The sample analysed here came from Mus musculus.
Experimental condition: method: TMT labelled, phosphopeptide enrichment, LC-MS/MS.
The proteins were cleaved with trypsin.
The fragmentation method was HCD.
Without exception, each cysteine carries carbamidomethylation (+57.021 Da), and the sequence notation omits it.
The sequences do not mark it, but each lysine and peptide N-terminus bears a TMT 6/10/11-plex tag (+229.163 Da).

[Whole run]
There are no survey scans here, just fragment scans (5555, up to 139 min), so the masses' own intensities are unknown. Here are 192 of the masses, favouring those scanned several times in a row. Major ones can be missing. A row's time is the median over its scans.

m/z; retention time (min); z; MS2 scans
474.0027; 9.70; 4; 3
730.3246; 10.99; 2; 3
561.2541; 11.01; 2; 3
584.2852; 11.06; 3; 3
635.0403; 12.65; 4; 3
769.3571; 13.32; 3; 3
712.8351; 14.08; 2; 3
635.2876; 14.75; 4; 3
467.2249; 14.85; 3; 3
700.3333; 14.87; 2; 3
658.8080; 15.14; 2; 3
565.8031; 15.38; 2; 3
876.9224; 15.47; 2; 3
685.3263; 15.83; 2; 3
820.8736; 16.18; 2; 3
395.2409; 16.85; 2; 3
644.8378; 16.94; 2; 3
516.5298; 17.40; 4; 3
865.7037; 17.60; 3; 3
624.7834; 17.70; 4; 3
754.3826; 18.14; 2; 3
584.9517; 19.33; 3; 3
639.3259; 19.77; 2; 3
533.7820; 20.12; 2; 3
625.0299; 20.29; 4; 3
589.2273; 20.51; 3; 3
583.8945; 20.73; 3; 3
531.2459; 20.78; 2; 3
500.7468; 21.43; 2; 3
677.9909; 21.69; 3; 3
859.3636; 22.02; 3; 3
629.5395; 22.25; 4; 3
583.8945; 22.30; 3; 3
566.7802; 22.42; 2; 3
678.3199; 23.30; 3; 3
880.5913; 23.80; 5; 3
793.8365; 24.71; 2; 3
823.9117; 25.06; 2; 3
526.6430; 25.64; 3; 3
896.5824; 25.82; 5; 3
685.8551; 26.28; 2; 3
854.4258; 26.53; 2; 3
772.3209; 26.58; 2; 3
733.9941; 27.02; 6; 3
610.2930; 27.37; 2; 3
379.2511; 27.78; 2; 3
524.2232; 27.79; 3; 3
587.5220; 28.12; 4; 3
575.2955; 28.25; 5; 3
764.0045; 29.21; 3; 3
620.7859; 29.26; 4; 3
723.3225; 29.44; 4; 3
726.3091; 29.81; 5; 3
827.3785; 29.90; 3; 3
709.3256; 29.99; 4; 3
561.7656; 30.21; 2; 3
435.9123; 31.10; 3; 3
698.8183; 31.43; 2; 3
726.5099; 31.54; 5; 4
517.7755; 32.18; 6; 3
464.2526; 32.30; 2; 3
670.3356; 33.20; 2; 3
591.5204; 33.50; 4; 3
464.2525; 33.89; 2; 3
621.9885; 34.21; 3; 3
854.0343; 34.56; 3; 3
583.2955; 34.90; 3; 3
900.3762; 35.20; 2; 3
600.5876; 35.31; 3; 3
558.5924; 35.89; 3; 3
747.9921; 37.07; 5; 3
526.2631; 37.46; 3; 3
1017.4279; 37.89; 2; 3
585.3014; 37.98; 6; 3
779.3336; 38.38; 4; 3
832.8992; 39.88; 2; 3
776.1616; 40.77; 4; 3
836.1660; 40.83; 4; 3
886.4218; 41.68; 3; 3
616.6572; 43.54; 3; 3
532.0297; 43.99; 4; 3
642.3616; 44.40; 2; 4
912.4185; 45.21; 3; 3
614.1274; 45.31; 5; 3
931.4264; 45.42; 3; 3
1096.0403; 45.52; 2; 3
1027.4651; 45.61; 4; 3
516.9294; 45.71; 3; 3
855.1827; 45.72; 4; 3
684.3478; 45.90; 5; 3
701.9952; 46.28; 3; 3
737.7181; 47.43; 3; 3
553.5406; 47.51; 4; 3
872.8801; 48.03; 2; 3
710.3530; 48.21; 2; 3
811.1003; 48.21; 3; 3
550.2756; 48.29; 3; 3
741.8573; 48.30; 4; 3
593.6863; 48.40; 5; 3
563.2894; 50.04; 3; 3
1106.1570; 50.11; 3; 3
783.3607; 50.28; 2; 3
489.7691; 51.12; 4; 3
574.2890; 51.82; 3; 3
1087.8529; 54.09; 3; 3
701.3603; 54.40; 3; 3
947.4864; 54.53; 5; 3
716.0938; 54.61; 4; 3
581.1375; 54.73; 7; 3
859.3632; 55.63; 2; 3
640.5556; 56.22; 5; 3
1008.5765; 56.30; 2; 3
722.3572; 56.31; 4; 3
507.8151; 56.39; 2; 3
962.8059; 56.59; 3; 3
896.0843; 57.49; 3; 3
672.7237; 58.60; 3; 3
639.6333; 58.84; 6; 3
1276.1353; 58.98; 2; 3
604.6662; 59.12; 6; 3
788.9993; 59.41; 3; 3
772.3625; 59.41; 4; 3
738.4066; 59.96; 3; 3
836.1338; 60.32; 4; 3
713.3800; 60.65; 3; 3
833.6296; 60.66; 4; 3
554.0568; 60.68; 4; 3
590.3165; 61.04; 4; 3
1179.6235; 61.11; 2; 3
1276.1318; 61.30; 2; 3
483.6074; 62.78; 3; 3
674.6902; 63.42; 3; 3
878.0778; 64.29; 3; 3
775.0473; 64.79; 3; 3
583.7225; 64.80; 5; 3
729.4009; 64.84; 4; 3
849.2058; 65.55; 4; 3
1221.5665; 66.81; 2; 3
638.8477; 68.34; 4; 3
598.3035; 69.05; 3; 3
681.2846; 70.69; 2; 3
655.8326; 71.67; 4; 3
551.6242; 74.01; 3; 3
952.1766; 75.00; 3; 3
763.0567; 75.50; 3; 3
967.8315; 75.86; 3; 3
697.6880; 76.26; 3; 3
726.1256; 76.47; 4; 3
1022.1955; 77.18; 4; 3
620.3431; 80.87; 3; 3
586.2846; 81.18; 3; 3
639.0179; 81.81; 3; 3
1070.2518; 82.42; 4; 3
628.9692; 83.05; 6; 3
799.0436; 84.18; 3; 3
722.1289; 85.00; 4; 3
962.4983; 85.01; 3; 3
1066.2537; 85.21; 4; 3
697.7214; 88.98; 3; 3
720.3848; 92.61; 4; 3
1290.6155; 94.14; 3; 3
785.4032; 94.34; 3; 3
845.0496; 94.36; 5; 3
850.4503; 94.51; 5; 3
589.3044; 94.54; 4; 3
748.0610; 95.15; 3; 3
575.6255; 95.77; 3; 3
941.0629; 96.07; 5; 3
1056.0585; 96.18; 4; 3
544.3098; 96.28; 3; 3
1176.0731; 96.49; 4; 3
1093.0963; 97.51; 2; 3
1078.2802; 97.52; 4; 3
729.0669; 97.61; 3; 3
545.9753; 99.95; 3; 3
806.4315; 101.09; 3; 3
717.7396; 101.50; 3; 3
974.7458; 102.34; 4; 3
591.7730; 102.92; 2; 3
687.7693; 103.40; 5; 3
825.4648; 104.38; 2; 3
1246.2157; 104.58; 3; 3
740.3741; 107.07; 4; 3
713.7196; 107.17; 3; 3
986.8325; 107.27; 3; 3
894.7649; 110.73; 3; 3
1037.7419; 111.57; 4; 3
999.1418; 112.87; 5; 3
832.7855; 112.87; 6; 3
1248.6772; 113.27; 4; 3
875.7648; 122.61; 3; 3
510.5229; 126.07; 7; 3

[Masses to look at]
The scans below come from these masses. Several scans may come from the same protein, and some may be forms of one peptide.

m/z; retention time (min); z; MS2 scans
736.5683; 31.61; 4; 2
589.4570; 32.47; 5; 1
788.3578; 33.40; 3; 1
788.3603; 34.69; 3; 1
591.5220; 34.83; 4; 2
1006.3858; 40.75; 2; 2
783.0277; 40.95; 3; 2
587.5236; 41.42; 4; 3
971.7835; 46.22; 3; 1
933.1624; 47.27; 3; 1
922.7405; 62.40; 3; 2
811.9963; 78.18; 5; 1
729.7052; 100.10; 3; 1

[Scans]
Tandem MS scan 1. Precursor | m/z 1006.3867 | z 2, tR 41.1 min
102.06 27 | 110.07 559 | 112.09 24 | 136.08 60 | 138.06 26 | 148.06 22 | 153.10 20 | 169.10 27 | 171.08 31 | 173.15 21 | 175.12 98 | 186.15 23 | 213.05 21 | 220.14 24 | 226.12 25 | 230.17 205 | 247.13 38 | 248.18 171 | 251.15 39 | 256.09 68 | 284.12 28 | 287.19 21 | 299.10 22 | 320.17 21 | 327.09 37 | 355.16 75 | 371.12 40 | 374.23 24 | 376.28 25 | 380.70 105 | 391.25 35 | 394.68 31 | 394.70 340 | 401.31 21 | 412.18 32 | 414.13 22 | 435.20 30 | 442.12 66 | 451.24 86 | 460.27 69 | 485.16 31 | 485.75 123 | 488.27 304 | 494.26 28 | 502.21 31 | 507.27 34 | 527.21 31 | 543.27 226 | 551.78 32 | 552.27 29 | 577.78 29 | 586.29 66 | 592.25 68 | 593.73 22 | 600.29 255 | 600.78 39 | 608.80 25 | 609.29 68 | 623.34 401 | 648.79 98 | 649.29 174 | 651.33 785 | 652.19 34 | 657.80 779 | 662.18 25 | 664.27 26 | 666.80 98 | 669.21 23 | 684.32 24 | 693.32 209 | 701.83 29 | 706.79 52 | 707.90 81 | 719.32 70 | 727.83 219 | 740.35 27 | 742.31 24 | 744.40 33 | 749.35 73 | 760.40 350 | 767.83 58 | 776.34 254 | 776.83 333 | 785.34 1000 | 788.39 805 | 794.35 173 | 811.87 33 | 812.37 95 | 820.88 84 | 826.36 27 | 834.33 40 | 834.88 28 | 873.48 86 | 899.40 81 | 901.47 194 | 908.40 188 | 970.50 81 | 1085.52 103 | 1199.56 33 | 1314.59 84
Interpretation: GSNYHLS[Phospho]DNDAS[Phospho]DVE - 99%
Source protein: Proton myo-inositol cotransporter (Slc2a13, Q3UHK1)
Annotated peaks: 102.06 imm(E), 110.07 imm(H), 136.08 imm(Y), 148.06 y1, 230.17 tag ion, 247.13 y2, 251.15 internal-HL, 287.19 b1, 374.23 b2, 460.27 a3, 485.75 b7-H3PO4^2, 488.27 b3, 502.21 y5-H3PO4, 543.27 b8-H3PO4^2, 592.25 b8^2, 600.29 b9-H3PO4^2, 623.34 a4, 651.33 b4, 657.80 b10-H3PO4^2, 693.32 b11-H3PO4^2, 706.79 b10^2, 742.31 b11^2, 760.40 a5, 776.83 b12-H3PO4^2, 788.39 b5, 834.33 b13-H3PO4^2, 873.48 a6, 901.47 b6, 970.50 b7-H3PO4, 1085.52 b8-H3PO4, 1199.56 b9-H3PO4, 1314.59 b10-H3PO4

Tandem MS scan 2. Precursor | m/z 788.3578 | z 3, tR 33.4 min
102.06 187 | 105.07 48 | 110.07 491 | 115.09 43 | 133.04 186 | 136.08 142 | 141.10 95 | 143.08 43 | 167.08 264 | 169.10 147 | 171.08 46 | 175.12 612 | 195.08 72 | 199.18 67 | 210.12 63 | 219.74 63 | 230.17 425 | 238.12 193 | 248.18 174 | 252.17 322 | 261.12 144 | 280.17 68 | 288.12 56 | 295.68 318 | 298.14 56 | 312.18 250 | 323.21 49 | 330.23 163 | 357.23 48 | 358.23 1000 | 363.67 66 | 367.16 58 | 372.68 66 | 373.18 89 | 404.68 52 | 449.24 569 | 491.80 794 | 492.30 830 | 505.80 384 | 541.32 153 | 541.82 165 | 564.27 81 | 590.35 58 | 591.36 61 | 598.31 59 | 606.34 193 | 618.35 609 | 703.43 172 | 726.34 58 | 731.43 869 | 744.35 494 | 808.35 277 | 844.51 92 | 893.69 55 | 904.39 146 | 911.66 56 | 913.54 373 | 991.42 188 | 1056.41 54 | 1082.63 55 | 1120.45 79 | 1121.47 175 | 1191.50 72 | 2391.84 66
Interpretation: QPYLLS[Phospho]PAESCPM[Oxidation]DHHR - 98%
Source protein: Disks large-associated protein 2 (Dlgap2, Q8BJ42)
Annotated peaks: 102.06 imm(E), 110.07 imm(H), 133.04 imm(C(cam)), 136.08 imm(Y), 141.10 internal-PA-CO, 169.10 internal-PA, 175.12 y1, 230.17 tag ion, 261.12 internal-PY, 288.12 internal-AES, 298.14 internal-PAE, 312.18 y2, 330.23 a1, 358.23 b1, 372.68 y6-CH4SO^2, 404.68 y6^2, 449.24 y3, 564.27 y4, 590.35 a3, 618.35 b3, 703.43 a4, 731.43 b4, 744.35 y6-CH4SO, 808.35 y6, 844.51 b5, 904.39 y7-CH4SO, 913.54 b6-H3PO4, 991.42 y8-CH4SO, 1120.45 y9-CH4SO, 1191.50 y10-CH4SO

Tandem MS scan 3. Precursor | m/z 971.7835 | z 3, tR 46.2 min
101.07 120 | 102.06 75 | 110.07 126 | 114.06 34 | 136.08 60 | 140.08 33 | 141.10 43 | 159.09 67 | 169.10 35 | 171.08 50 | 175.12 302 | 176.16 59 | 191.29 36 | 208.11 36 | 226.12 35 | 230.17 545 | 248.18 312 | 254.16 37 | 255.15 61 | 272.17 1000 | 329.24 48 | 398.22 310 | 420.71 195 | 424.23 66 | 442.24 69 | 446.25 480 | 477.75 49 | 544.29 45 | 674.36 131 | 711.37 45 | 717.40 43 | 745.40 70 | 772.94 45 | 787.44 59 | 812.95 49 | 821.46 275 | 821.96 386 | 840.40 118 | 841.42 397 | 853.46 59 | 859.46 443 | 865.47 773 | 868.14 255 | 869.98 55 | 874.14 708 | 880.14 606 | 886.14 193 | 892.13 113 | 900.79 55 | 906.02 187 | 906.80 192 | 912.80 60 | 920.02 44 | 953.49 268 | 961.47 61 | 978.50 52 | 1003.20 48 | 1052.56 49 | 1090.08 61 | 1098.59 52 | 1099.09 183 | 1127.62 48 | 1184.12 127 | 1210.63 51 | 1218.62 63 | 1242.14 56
Interpretation: TDHGAEIVYKS[Phospho]PVVS[Phospho]GDTS[Phospho]PR - 75%; or anything else - 25%
Source protein: Microtubule-associated protein tau (Mapt, P10637), if the peptide is right
Annotated peaks: 102.06 imm(E), 110.07 imm(H), 136.08 imm(Y), 175.12 y1, 230.17 tag ion, 254.16 y2-H2O, 255.15 y2-NH3, 272.17 y2, 420.71 b6^2, 442.24 y4-H3PO4, 446.25 b2, 711.37 b5, 821.46 b11-H3PO4^2, 821.96 b11-H3PO4^2 13C, 840.40 b6, 869.98 b12-H3PO4^2, 953.49 b7, 1052.56 b8

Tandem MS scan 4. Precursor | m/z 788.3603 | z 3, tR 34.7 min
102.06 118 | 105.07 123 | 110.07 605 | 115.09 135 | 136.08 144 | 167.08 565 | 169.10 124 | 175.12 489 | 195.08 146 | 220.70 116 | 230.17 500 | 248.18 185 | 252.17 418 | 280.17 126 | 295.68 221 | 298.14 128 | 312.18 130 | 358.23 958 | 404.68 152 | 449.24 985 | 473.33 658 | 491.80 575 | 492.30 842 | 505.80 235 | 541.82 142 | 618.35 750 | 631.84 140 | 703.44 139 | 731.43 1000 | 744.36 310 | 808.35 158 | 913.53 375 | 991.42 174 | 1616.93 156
Same precursor as scan 2. The peaks in common include that scan's b1, b3, b4, y1, y2, y3, y6 and y6^2.
Interpretation: QPYLLS[Phospho]PAESCPM[Oxidation]DHHR - 95%
Source protein: Disks large-associated protein 2 (Dlgap2, Q8BJ42)
Annotated peaks: 102.06 imm(E), 110.07 imm(H), 136.08 imm(Y), 169.10 internal-PA, 175.12 y1, 230.17 tag ion, 298.14 internal-PAE, 312.18 y2, 358.23 b1, 404.68 y6^2, 449.24 y3, 618.35 b3, 703.44 a4, 731.43 b4, 744.36 y6-CH4SO, 808.35 y6, 913.53 b6-H3PO4, 991.42 y8-CH4SO

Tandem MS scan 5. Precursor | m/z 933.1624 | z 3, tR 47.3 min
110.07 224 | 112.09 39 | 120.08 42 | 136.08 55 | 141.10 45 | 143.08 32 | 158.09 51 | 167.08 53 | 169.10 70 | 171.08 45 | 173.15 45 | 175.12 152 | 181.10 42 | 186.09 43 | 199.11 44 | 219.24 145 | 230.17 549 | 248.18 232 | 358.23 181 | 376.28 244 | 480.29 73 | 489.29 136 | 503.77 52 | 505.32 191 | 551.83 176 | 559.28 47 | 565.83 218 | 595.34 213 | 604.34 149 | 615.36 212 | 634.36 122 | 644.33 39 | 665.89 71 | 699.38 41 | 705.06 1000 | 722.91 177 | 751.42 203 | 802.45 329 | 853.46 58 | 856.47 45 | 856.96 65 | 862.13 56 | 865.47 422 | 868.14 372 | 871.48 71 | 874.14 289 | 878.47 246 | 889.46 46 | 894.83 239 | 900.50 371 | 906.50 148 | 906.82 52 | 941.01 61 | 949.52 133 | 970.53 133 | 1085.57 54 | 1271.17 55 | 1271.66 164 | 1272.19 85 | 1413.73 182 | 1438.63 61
Interpretation: EEEKGVVTNGLDVS[Phospho]PAEEK - 99%
Source protein: Neurofilament medium polypeptide (Nefm, P08553)
Annotated peaks: 230.17 tag ion, 376.28 y1, 505.32 y2, 565.83 b6^2, 615.36 b7^2, 634.36 y3, 665.89 b8^2, 722.91 b9^2, 751.42 b10^2, 802.45 y5, 856.47 b12-H2O^2, 856.96 b12-NH3^2, 865.47 b12^2, 871.48 y6-H3PO4, 900.50 parent-H3PO4^3, 906.50 b13-NH3^2, 949.52 b14-H3PO4^2, 970.53 y7-H3PO4, 1085.57 y8-H3PO4

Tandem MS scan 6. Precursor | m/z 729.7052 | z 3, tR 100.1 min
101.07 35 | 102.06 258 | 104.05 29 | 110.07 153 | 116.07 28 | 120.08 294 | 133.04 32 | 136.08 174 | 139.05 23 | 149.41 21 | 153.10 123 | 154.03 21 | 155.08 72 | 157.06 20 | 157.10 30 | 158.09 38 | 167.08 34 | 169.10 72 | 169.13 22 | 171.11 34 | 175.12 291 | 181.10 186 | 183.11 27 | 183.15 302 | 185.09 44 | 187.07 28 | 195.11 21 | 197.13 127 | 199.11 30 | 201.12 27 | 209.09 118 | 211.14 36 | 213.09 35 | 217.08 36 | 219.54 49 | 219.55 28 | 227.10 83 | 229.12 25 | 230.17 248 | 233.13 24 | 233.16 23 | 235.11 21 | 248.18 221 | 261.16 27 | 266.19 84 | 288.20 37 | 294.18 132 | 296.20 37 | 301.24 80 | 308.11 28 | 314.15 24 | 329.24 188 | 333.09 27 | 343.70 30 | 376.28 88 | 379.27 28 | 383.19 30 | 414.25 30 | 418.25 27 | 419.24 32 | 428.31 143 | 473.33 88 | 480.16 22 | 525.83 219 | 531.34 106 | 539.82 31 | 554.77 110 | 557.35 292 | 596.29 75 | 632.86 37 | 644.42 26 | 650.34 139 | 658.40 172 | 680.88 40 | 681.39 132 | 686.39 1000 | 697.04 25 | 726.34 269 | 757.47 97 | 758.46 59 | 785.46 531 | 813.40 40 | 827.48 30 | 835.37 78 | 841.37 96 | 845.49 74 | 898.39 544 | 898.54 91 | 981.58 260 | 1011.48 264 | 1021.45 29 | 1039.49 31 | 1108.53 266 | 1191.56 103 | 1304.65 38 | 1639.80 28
Interpretation: VVEEVLT[Phospho]PLGDCFMLR - 99%
Source protein: Metal transporter CNNM1 (Cnnm1, Q0GA42)
Annotated peaks: 102.06 imm(E), 104.05 imm(M), 120.08 imm(F), 133.04 imm(C(cam)), 158.09 y1-NH3, 171.11 internal-LG, 175.12 y1, 183.15 internal-PL-CO, 201.12 internal-VE-CO, 211.14 internal-PL, 229.12 internal-VE, 230.17 tag ion, 288.20 y2, 301.24 a1, 308.11 internal-CF, 329.24 b1, 333.09 internal-GDC, 383.19 internal-PLGD, 419.24 y3, 428.31 b2, 480.16 internal-GDCF, 554.77 y9^2, 557.35 b3, 596.29 y10-H3PO4^2, 658.40 a4, 686.39 b4, 697.04 parent-H3PO4^3, 726.34 y5, 757.47 a5, 785.46 b5, 841.37 y6, 898.39 y7, 898.54 b6, 981.58 b7-H3PO4, 1011.48 y8, 1108.53 y9, 1191.56 y10-H3PO4, 1304.65 y11-H3PO4

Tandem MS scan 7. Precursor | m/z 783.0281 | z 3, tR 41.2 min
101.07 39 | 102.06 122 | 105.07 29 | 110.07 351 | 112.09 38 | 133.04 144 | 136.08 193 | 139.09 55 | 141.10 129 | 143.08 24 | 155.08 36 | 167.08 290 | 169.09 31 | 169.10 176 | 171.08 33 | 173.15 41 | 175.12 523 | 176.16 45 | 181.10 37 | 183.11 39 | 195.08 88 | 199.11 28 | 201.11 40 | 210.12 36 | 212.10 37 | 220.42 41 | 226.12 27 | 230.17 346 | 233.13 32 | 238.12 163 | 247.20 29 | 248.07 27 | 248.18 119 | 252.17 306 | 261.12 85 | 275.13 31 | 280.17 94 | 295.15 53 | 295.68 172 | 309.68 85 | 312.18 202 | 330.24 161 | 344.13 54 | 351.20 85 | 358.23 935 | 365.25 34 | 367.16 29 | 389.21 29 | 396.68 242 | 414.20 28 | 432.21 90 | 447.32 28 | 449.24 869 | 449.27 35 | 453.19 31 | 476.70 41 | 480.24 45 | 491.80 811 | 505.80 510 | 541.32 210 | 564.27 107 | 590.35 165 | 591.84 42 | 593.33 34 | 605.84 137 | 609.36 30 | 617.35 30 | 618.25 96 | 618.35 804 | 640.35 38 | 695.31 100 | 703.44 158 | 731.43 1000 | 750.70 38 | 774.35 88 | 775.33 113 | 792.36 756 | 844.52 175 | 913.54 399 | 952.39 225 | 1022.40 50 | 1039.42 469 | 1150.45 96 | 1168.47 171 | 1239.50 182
Against scan 2, this peptide measures about 15.99 Da lighter. Shared peaks include scan 2's b1, b3, b4, b5, y1, y2, y3 and y4. Shifted by that mass, divided by the ion's charge: scan 2's y6 to 792.36, y6^2 to 396.68.
Interpretation: QPYLLS[Phospho]PAESCPMDHHR - 99%
Source protein: Disks large-associated protein 2 (Dlgap2, Q8BJ42)
Annotated peaks: 101.07 imm(Q), 102.06 imm(E), 110.07 imm(H), 112.09 imm(R-NH3), 133.04 imm(C(cam)), 136.08 imm(Y), 141.10 internal-PA-CO, 169.10 internal-PA, 175.12 y1, 230.17 tag ion, 233.13 internal-PY-CO, 248.07 internal-SC, 261.12 internal-PY, 275.13 internal-HH, 295.15 y2-NH3, 312.18 y2, 330.24 a1, 344.13 internal-PMD, 358.23 b1, 396.68 y6^2, 432.21 y3-NH3, 449.24 y3, 476.70 y7^2, 564.27 y4, 590.35 a3, 618.25 internal-PMDHH, 618.35 b3, 695.31 y5, 703.44 a4, 731.43 b4, 774.35 y6-H2O, 775.33 y6-NH3, 792.36 y6, 844.52 b5, 913.54 b6-H3PO4, 952.39 y7, 1022.40 y8-NH3, 1039.42 y8, 1150.45 y9-H2O, 1168.47 y9, 1239.50 y10

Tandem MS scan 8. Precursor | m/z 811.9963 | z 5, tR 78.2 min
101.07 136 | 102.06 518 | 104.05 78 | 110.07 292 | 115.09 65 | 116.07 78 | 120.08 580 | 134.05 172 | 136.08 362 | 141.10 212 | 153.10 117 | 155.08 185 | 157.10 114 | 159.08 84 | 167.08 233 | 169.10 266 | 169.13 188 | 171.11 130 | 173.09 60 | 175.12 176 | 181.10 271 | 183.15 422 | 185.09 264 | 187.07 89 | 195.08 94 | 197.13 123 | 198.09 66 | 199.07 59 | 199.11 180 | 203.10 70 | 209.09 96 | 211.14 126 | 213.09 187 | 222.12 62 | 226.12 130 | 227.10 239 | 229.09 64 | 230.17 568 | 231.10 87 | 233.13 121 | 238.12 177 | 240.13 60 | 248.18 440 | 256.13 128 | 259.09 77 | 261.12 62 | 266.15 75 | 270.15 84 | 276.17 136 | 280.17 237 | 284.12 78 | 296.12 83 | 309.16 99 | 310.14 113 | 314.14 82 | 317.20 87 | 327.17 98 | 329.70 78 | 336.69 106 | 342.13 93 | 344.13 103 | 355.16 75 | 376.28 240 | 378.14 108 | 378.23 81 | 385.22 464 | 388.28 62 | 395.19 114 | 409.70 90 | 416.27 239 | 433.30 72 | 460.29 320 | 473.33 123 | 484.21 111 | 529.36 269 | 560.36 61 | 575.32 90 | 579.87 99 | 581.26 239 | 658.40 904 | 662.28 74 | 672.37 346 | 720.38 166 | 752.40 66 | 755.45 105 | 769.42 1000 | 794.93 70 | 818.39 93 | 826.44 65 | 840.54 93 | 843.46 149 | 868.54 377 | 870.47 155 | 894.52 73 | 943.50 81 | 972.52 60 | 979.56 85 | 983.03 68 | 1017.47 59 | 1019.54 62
Interpretation: SVIEPLPVT[Phospho]PTRDVATS[Phospho]PIS[Phospho]PTENNTTPPDALTR - 25%; or SVIEPLPVT[Phospho]PTRDVAT[Phospho]S[Phospho]PISPTENNTTPPDALTR - 5%; or SVIEPLPVT[Phospho]PTRDVATS[Phospho]PISPTENNT[Phospho]TPPDALTR - 5%; or SVIEPLPVT[Phospho]PT[Phospho]RDVATS[Phospho]PISPTENNTTPPDALTR - 5%; or anything else - 60%
The fragments leave the site open.
Source protein: Serine/threonine-protein kinase PAK 1 (Pak1, O88643), if the peptide is right
Annotated peaks (first sequence): 102.06 imm(E), 175.12 y1, 230.17 tag ion, 276.17 y2, 284.12 internal-PDA, 310.14 internal-PPD, 317.20 b1, 336.69 y6^2, 378.14 internal-PVT[Phospho], 385.22 y7^2, 388.28 a2, 416.27 b2, 460.29 y4, 529.36 b3, 575.32 y5, 658.40 b4, 672.37 y6, 752.40 y7-NH3, 755.45 b5, 769.42 y7, 840.54 a6, 868.54 b6, 870.47 y8

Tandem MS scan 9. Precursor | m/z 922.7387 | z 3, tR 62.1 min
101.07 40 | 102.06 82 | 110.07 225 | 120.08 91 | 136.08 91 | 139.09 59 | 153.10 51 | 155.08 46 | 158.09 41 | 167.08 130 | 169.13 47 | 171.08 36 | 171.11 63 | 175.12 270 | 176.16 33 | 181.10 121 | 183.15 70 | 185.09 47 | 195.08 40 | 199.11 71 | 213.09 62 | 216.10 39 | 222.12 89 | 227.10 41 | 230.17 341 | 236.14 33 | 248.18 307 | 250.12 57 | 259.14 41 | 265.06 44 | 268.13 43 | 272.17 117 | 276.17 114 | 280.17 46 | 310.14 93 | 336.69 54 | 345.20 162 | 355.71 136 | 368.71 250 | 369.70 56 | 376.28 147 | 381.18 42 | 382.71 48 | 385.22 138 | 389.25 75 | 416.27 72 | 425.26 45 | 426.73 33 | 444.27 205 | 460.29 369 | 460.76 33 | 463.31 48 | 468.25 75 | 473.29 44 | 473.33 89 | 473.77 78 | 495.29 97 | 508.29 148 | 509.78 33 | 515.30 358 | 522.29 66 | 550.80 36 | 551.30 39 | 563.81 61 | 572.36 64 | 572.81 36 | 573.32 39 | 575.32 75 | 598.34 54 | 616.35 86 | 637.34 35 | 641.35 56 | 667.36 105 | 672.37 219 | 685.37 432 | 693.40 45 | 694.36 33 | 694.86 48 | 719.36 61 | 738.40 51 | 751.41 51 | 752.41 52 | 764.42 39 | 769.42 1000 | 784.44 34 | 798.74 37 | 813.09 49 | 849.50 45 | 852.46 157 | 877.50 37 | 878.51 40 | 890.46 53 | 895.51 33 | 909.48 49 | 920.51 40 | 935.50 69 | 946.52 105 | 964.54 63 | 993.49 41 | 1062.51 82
Interpretation: DVATS[Phospho]PIS[Phospho]PTENNTT[Phospho]PPDALTR - 80%; or DVATS[Phospho]PISPT[Phospho]ENNTT[Phospho]PPDALTR - 10%; or DVATS[Phospho]PISPTENNT[Phospho]T[Phospho]PPDALTR - 10%
The fragments leave the site open.
Source protein: Serine/threonine-protein kinase PAK 1 (Pak1, O88643)
Annotated peaks (first sequence): 102.06 imm(E), 158.09 y1-NH3, 171.11 internal-VA, 175.12 y1, 181.10 internal-PT-H2O, 185.09 internal-PD-CO, 199.11 internal-PT, 213.09 internal-PD, 216.10 internal-NT, 230.17 tag ion, 259.14 y2-NH3, 265.06 internal-S[Phospho]P, 276.17 y2, 310.14 internal-PPD, 336.69 y6^2, 345.20 b1, 381.18 internal-PPDA, 385.22 y7^2, 389.25 y3, 416.27 a2, 426.73 y8-H3PO4^2, 444.27 b2, 460.29 y4, 515.30 b3, 575.32 y5, 598.34 b4-H2O, 616.35 b4, 672.37 y6, 685.37 b5-H3PO4, 751.41 y7-H2O, 769.42 y7, 852.46 y8-H3PO4, 895.51 b7-H3PO4, 993.49 b7, 1062.51 b8-H3PO4

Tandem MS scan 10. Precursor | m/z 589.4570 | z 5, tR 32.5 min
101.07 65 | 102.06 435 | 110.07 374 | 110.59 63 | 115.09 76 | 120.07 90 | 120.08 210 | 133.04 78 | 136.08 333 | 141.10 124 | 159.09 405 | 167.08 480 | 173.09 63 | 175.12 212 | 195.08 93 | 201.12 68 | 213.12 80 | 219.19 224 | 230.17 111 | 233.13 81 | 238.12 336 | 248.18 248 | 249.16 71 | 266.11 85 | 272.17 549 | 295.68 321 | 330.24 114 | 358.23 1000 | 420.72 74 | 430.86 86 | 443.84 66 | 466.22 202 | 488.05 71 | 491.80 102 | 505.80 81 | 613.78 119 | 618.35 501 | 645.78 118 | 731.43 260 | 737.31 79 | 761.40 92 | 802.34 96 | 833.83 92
Relative to scan 4, this peptide measures about 580.19 Da heavier. The peaks in common include that scan's b1, b3, b4 and y1.
Interpretation: QPYLLS[Phospho]PAESCPM[Oxidation]DHHRCS[Phospho]PR - 80%; or QPYLLSPAES[Phospho]CPM[Oxidation]DHHRCS[Phospho]PR - 10%
The fragments leave the site open.
Source protein: Disks large-associated protein 2 (Dlgap2, Q8BJ42)
Annotated peaks (first sequence): 101.07 imm(Q), 102.06 imm(E), 110.07 imm(H), 133.04 imm(C(cam)), 136.08 imm(Y), 175.12 y1, 230.17 tag ion, 272.17 y2, 330.24 a1, 358.23 b1, 466.22 y7-H3PO4^2, 618.35 b3, 645.78 y10-H3PO4^2, 731.43 b4, 833.83 y13-H3PO4^2

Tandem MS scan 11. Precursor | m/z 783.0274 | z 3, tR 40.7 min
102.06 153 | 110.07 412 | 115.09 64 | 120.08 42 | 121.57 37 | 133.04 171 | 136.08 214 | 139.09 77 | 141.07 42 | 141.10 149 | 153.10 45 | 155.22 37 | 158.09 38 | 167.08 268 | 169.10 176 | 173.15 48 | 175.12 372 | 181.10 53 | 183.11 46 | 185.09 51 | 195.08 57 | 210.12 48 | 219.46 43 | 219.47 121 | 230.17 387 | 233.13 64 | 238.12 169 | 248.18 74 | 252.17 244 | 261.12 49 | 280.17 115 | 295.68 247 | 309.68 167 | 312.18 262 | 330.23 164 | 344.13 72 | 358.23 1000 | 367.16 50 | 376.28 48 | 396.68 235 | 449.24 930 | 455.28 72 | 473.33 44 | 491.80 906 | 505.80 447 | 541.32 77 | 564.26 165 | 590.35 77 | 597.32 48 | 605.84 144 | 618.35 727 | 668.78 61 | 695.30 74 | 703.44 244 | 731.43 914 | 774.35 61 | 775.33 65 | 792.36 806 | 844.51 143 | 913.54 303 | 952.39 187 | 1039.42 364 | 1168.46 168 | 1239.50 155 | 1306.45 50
The same precursor as scan 7. The peaks in common include that scan's y4, y5, y6, y6^2, y7, y8, y9 and y10.
Interpretation: QPYLLS[Phospho]PAESCPMDHHR - 99%
Source protein: Disks large-associated protein 2 (Dlgap2, Q8BJ42)
Annotated peaks: 102.06 imm(E), 110.07 imm(H), 133.04 imm(C(cam)), 136.08 imm(Y), 141.10 internal-PA-CO, 158.09 y1-NH3, 169.10 internal-PA, 175.12 y1, 230.17 tag ion, 233.13 internal-PY-CO, 261.12 internal-PY, 312.18 y2, 330.23 a1, 344.13 internal-PMD, 358.23 b1, 396.68 y6^2, 449.24 y3, 455.28 b2, 564.26 y4, 590.35 a3, 618.35 b3, 668.78 y11^2, 695.30 y5, 703.44 a4, 731.43 b4, 774.35 y6-H2O, 775.33 y6-NH3, 792.36 y6, 844.51 b5, 913.54 b6-H3PO4, 952.39 y7, 1039.42 y8, 1168.46 y9, 1239.50 y10

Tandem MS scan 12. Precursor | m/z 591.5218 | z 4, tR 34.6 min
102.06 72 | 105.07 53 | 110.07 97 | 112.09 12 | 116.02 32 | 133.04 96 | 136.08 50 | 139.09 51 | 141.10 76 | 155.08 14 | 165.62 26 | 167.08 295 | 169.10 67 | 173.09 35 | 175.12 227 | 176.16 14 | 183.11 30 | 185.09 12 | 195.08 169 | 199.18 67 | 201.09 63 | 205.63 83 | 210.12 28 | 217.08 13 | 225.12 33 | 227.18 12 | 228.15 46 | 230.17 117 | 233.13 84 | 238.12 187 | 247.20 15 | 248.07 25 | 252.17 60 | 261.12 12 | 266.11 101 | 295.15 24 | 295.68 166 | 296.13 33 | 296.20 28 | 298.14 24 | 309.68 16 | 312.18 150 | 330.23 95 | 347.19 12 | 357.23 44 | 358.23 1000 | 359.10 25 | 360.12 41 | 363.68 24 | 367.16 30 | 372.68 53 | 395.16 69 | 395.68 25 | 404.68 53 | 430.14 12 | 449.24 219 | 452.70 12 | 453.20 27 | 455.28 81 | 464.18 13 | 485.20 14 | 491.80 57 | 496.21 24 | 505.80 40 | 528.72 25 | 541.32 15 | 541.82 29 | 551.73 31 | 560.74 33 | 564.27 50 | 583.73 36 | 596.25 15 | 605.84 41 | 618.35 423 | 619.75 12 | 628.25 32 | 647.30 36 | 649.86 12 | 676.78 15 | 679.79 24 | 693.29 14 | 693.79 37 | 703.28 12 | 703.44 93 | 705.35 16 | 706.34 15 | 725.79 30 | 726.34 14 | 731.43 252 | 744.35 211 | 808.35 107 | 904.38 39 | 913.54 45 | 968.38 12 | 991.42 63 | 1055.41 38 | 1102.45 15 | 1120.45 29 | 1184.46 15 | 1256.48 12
Same neutral mass as scan 4, at another charge and at about the same time. Recurring here: that scan's b1, b3, b4, y1, y2, y3, y6 and y6^2.
Interpretation: QPYLLS[Phospho]PAESCPM[Oxidation]DHHR - 99%
Source protein: Disks large-associated protein 2 (Dlgap2, Q8BJ42)
Annotated peaks: 102.06 imm(E), 110.07 imm(H), 112.09 imm(R-NH3), 133.04 imm(C(cam)), 136.08 imm(Y), 141.10 internal-PA-CO, 169.10 internal-PA, 173.09 internal-AE-CO, 175.12 y1, 199.18 internal-LL-CO, 201.09 internal-AE, 217.08 internal-ES, 225.12 y3^2, 227.18 internal-LL, 230.17 tag ion, 233.13 internal-PY-CO, 248.07 internal-SC, 261.12 internal-PY, 295.15 y2-NH3, 298.14 internal-PAE, 312.18 y2, 330.23 a1, 358.23 b1, 360.12 internal-PM[Oxidation]D, 372.68 y6-CH4SO^2, 395.68 y6-H2O^2, 404.68 y6^2, 449.24 y3, 455.28 b2, 564.27 y4, 583.73 y9-H2O^2, 596.25 y10-CH4SO^2, 618.35 b3, 628.25 y10^2, 647.30 y5-CH4SO, 676.78 y11^2, 693.29 y5-H2O, 703.44 a4, 731.43 b4, 744.35 y6-CH4SO, 808.35 y6, 904.38 y7-CH4SO, 913.54 b6-H3PO4, 991.42 y8-CH4SO, 1055.41 y8, 1184.46 y9

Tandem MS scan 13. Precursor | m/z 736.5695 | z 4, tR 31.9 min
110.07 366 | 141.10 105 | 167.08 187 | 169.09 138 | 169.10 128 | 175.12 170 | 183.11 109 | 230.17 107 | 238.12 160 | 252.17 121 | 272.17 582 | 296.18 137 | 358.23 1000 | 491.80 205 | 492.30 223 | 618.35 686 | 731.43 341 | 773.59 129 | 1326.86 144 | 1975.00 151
Against scan 4, this peptide measures about 580.19 Da heavier. The peaks in common include that scan's b1, b3, b4 and y1.
Interpretation: QPYLLS[Phospho]PAESCPM[Oxidation]DHHRCS[Phospho]PR - 55%; or QPYLLSPAES[Phospho]CPM[Oxidation]DHHRCS[Phospho]PR - 25%; or anything else - 20%
The fragments leave the site open.
Source protein: Disks large-associated protein 2 (Dlgap2, Q8BJ42)
Annotated peaks (first sequence): 110.07 imm(H), 141.10 internal-PA-CO, 169.10 internal-PA, 175.12 y1, 230.17 tag ion, 272.17 y2, 358.23 b1, 618.35 b3, 731.43 b4

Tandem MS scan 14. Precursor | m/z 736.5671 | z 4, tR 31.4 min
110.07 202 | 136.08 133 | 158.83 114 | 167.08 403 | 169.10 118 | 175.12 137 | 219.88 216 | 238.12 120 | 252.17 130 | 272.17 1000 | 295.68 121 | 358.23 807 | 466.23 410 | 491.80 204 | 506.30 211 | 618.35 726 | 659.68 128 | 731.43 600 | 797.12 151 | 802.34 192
Against scan 4, this peptide measures about 580.18 Da heavier. Shared peaks include scan 4's b1, b3, b4 and y1.
Interpretation: QPYLLS[Phospho]PAESCPM[Oxidation]DHHRCS[Phospho]PR - 60%; or QPYLLSPAES[Phospho]CPM[Oxidation]DHHRCS[Phospho]PR - 30%; or anything else - 10%
The fragments leave the site open.
Source protein: Disks large-associated protein 2 (Dlgap2, Q8BJ42)
Annotated peaks (first sequence): 110.07 imm(H), 136.08 imm(Y), 169.10 internal-PA, 175.12 y1, 272.17 y2, 358.23 b1, 466.23 y7-H3PO4^2, 618.35 b3, 731.43 b4

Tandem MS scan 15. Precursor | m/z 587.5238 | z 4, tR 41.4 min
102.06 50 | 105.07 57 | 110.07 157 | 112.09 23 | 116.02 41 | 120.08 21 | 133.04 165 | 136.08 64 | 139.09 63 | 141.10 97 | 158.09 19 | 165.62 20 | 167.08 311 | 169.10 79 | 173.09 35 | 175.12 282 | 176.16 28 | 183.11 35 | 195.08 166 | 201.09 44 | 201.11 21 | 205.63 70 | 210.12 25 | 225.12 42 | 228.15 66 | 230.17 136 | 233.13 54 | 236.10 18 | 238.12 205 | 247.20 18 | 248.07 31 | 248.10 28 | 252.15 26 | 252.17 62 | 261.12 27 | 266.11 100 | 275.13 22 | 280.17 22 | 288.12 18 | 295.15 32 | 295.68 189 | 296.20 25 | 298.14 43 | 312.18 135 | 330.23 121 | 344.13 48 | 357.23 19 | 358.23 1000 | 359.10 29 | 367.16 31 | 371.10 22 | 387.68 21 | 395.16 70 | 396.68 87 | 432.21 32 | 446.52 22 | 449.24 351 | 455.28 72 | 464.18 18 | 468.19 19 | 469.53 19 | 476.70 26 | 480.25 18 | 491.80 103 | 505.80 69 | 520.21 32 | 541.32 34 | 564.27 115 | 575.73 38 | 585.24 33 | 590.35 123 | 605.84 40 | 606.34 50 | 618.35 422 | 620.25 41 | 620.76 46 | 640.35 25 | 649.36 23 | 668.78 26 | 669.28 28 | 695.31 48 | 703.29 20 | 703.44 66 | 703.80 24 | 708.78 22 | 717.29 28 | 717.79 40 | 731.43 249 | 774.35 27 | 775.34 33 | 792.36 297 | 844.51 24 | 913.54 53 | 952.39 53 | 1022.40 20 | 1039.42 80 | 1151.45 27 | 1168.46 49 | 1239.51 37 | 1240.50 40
The same neutral mass as scan 7, in a different charge state and at about the same time. Recurring here: that scan's y5, y6, y6^2, y7, y7^2, y8, y9 and y10.
Interpretation: QPYLLS[Phospho]PAESCPMDHHR - 99%
Source protein: Disks large-associated protein 2 (Dlgap2, Q8BJ42)
Annotated peaks: 102.06 imm(E), 110.07 imm(H), 112.09 imm(R-NH3), 133.04 imm(C(cam)), 136.08 imm(Y), 141.10 internal-PA-CO, 158.09 y1-NH3, 169.10 internal-PA, 173.09 internal-AE-CO, 175.12 y1, 201.09 internal-AE, 225.12 y3^2, 230.17 tag ion, 233.13 internal-PY-CO, 248.07 internal-SC, 261.12 internal-PY, 275.13 internal-HH, 288.12 internal-AES, 295.15 y2-NH3, 298.14 internal-PAE, 312.18 y2, 330.23 a1, 344.13 internal-PMD, 358.23 b1, 387.68 y6-H2O^2, 396.68 y6^2, 432.21 y3-NH3, 449.24 y3, 455.28 b2, 468.19 y7-NH3^2, 476.70 y7^2, 520.21 y8^2, 564.27 y4, 575.73 y9-H2O^2, 590.35 a3, 618.35 b3, 620.25 y10^2, 620.76 y10^2 13C, 668.78 y11^2, 669.28 y11^2 13C, 695.31 y5, 703.29 y12-H3PO4^2, 703.44 a4, 703.80 y12-H3PO4^2 13C, 731.43 b4, 774.35 y6-H2O, 792.36 y6, 844.51 b5, 913.54 b6-H3PO4, 952.39 y7, 1022.40 y8-NH3, 1039.42 y8, 1168.46 y9, 1239.51 y10, 1240.50 y10 13C

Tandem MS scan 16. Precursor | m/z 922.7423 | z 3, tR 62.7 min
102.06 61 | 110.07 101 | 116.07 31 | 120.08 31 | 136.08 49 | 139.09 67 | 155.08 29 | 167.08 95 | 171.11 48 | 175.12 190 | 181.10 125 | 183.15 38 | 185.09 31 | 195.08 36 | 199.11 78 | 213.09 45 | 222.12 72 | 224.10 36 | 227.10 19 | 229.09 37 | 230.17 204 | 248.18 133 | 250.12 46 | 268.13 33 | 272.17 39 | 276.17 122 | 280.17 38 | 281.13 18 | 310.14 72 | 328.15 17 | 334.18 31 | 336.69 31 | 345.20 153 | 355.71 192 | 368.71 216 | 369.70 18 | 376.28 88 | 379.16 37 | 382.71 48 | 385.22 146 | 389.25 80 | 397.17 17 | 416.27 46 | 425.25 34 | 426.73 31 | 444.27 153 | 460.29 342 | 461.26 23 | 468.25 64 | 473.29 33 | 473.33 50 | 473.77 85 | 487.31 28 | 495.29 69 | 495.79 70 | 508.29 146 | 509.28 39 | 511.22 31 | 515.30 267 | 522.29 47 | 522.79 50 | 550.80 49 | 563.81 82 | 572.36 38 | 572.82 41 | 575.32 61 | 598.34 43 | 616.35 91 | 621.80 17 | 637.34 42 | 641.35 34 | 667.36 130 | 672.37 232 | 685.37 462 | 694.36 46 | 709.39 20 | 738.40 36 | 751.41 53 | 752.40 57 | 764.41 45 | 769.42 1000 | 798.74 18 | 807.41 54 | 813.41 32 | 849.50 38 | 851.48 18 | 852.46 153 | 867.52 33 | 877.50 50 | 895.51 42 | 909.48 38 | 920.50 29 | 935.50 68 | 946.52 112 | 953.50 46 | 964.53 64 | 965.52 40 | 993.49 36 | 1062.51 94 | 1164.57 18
Interpretation: DVATS[Phospho]PIS[Phospho]PTENNTT[Phospho]PPDALTR - 90%; or DVATS[Phospho]PISPT[Phospho]ENNTT[Phospho]PPDALTR - 5%
The fragments leave the site open.
Source protein: Serine/threonine-protein kinase PAK 1 (Pak1, O88643)
Annotated peaks (first sequence): 102.06 imm(E), 171.11 internal-VA, 175.12 y1, 181.10 internal-PT-H2O, 185.09 internal-PD-CO, 199.11 internal-PT, 213.09 internal-PD, 229.09 internal-NN, 230.17 tag ion, 276.17 y2, 310.14 internal-PPD, 328.15 internal-PTE, 336.69 y6^2, 345.20 b1, 385.22 y7^2, 389.25 y3, 416.27 a2, 426.73 y8-H3PO4^2, 444.27 b2, 460.29 y4, 487.31 a3, 515.30 b3, 575.32 y5, 598.34 b4-H2O, 616.35 b4, 672.37 y6, 685.37 b5-H3PO4, 751.41 y7-H2O, 752.40 y7-NH3, 769.42 y7, 852.46 y8-H3PO4, 895.51 b7-H3PO4, 953.50 y9-H3PO4, 993.49 b7, 1062.51 b8-H3PO4

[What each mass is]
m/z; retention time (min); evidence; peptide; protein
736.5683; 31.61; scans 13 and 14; QPYLLS[Phospho]PAESCPM[Oxidation]DHHRCS[Phospho]PR (site uncertain); Dlgap2
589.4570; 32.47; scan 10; QPYLLS[Phospho]PAESCPM[Oxidation]DHHRCS[Phospho]PR (site uncertain); Dlgap2
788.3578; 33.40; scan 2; QPYLLS[Phospho]PAESCPM[Oxidation]DHHR; Dlgap2
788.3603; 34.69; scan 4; QPYLLS[Phospho]PAESCPM[Oxidation]DHHR; Dlgap2
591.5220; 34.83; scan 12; QPYLLS[Phospho]PAESCPM[Oxidation]DHHR; Dlgap2
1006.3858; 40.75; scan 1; GSNYHLS[Phospho]DNDAS[Phospho]DVE; Slc2a13
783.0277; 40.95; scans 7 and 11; QPYLLS[Phospho]PAESCPMDHHR; Dlgap2
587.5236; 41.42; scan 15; QPYLLS[Phospho]PAESCPMDHHR; Dlgap2
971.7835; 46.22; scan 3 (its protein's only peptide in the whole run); TDHGAEIVYKS[Phospho]PVVS[Phospho]GDTS[Phospho]PR (uncertain); Mapt, if the peptide is right (rests on one peptide)
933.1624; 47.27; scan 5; EEEKGVVTNGLDVS[Phospho]PAEEK; Nefm
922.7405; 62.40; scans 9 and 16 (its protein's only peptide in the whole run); DVATS[Phospho]PIS[Phospho]PTENNTT[Phospho]PPDALTR (site uncertain); Pak1 (rests on one peptide)
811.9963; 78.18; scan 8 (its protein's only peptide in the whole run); SVIEPLPVT[Phospho]PTRDVATS[Phospho]PIS[Phospho]PTENNTTPPDALTR (only a guess); Pak1, if the peptide is right (rests on one peptide)
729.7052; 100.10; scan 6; VVEEVLT[Phospho]PLGDCFMLR; Cnnm1

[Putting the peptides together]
- Scans 2, 4, 7, 10, 11, 12, 13, 14 and 15: 2 peptides of Disks large-associated protein 2 (Dlgap2, Q8BJ42). These scans cover residues 121-141 of its 1059 residues.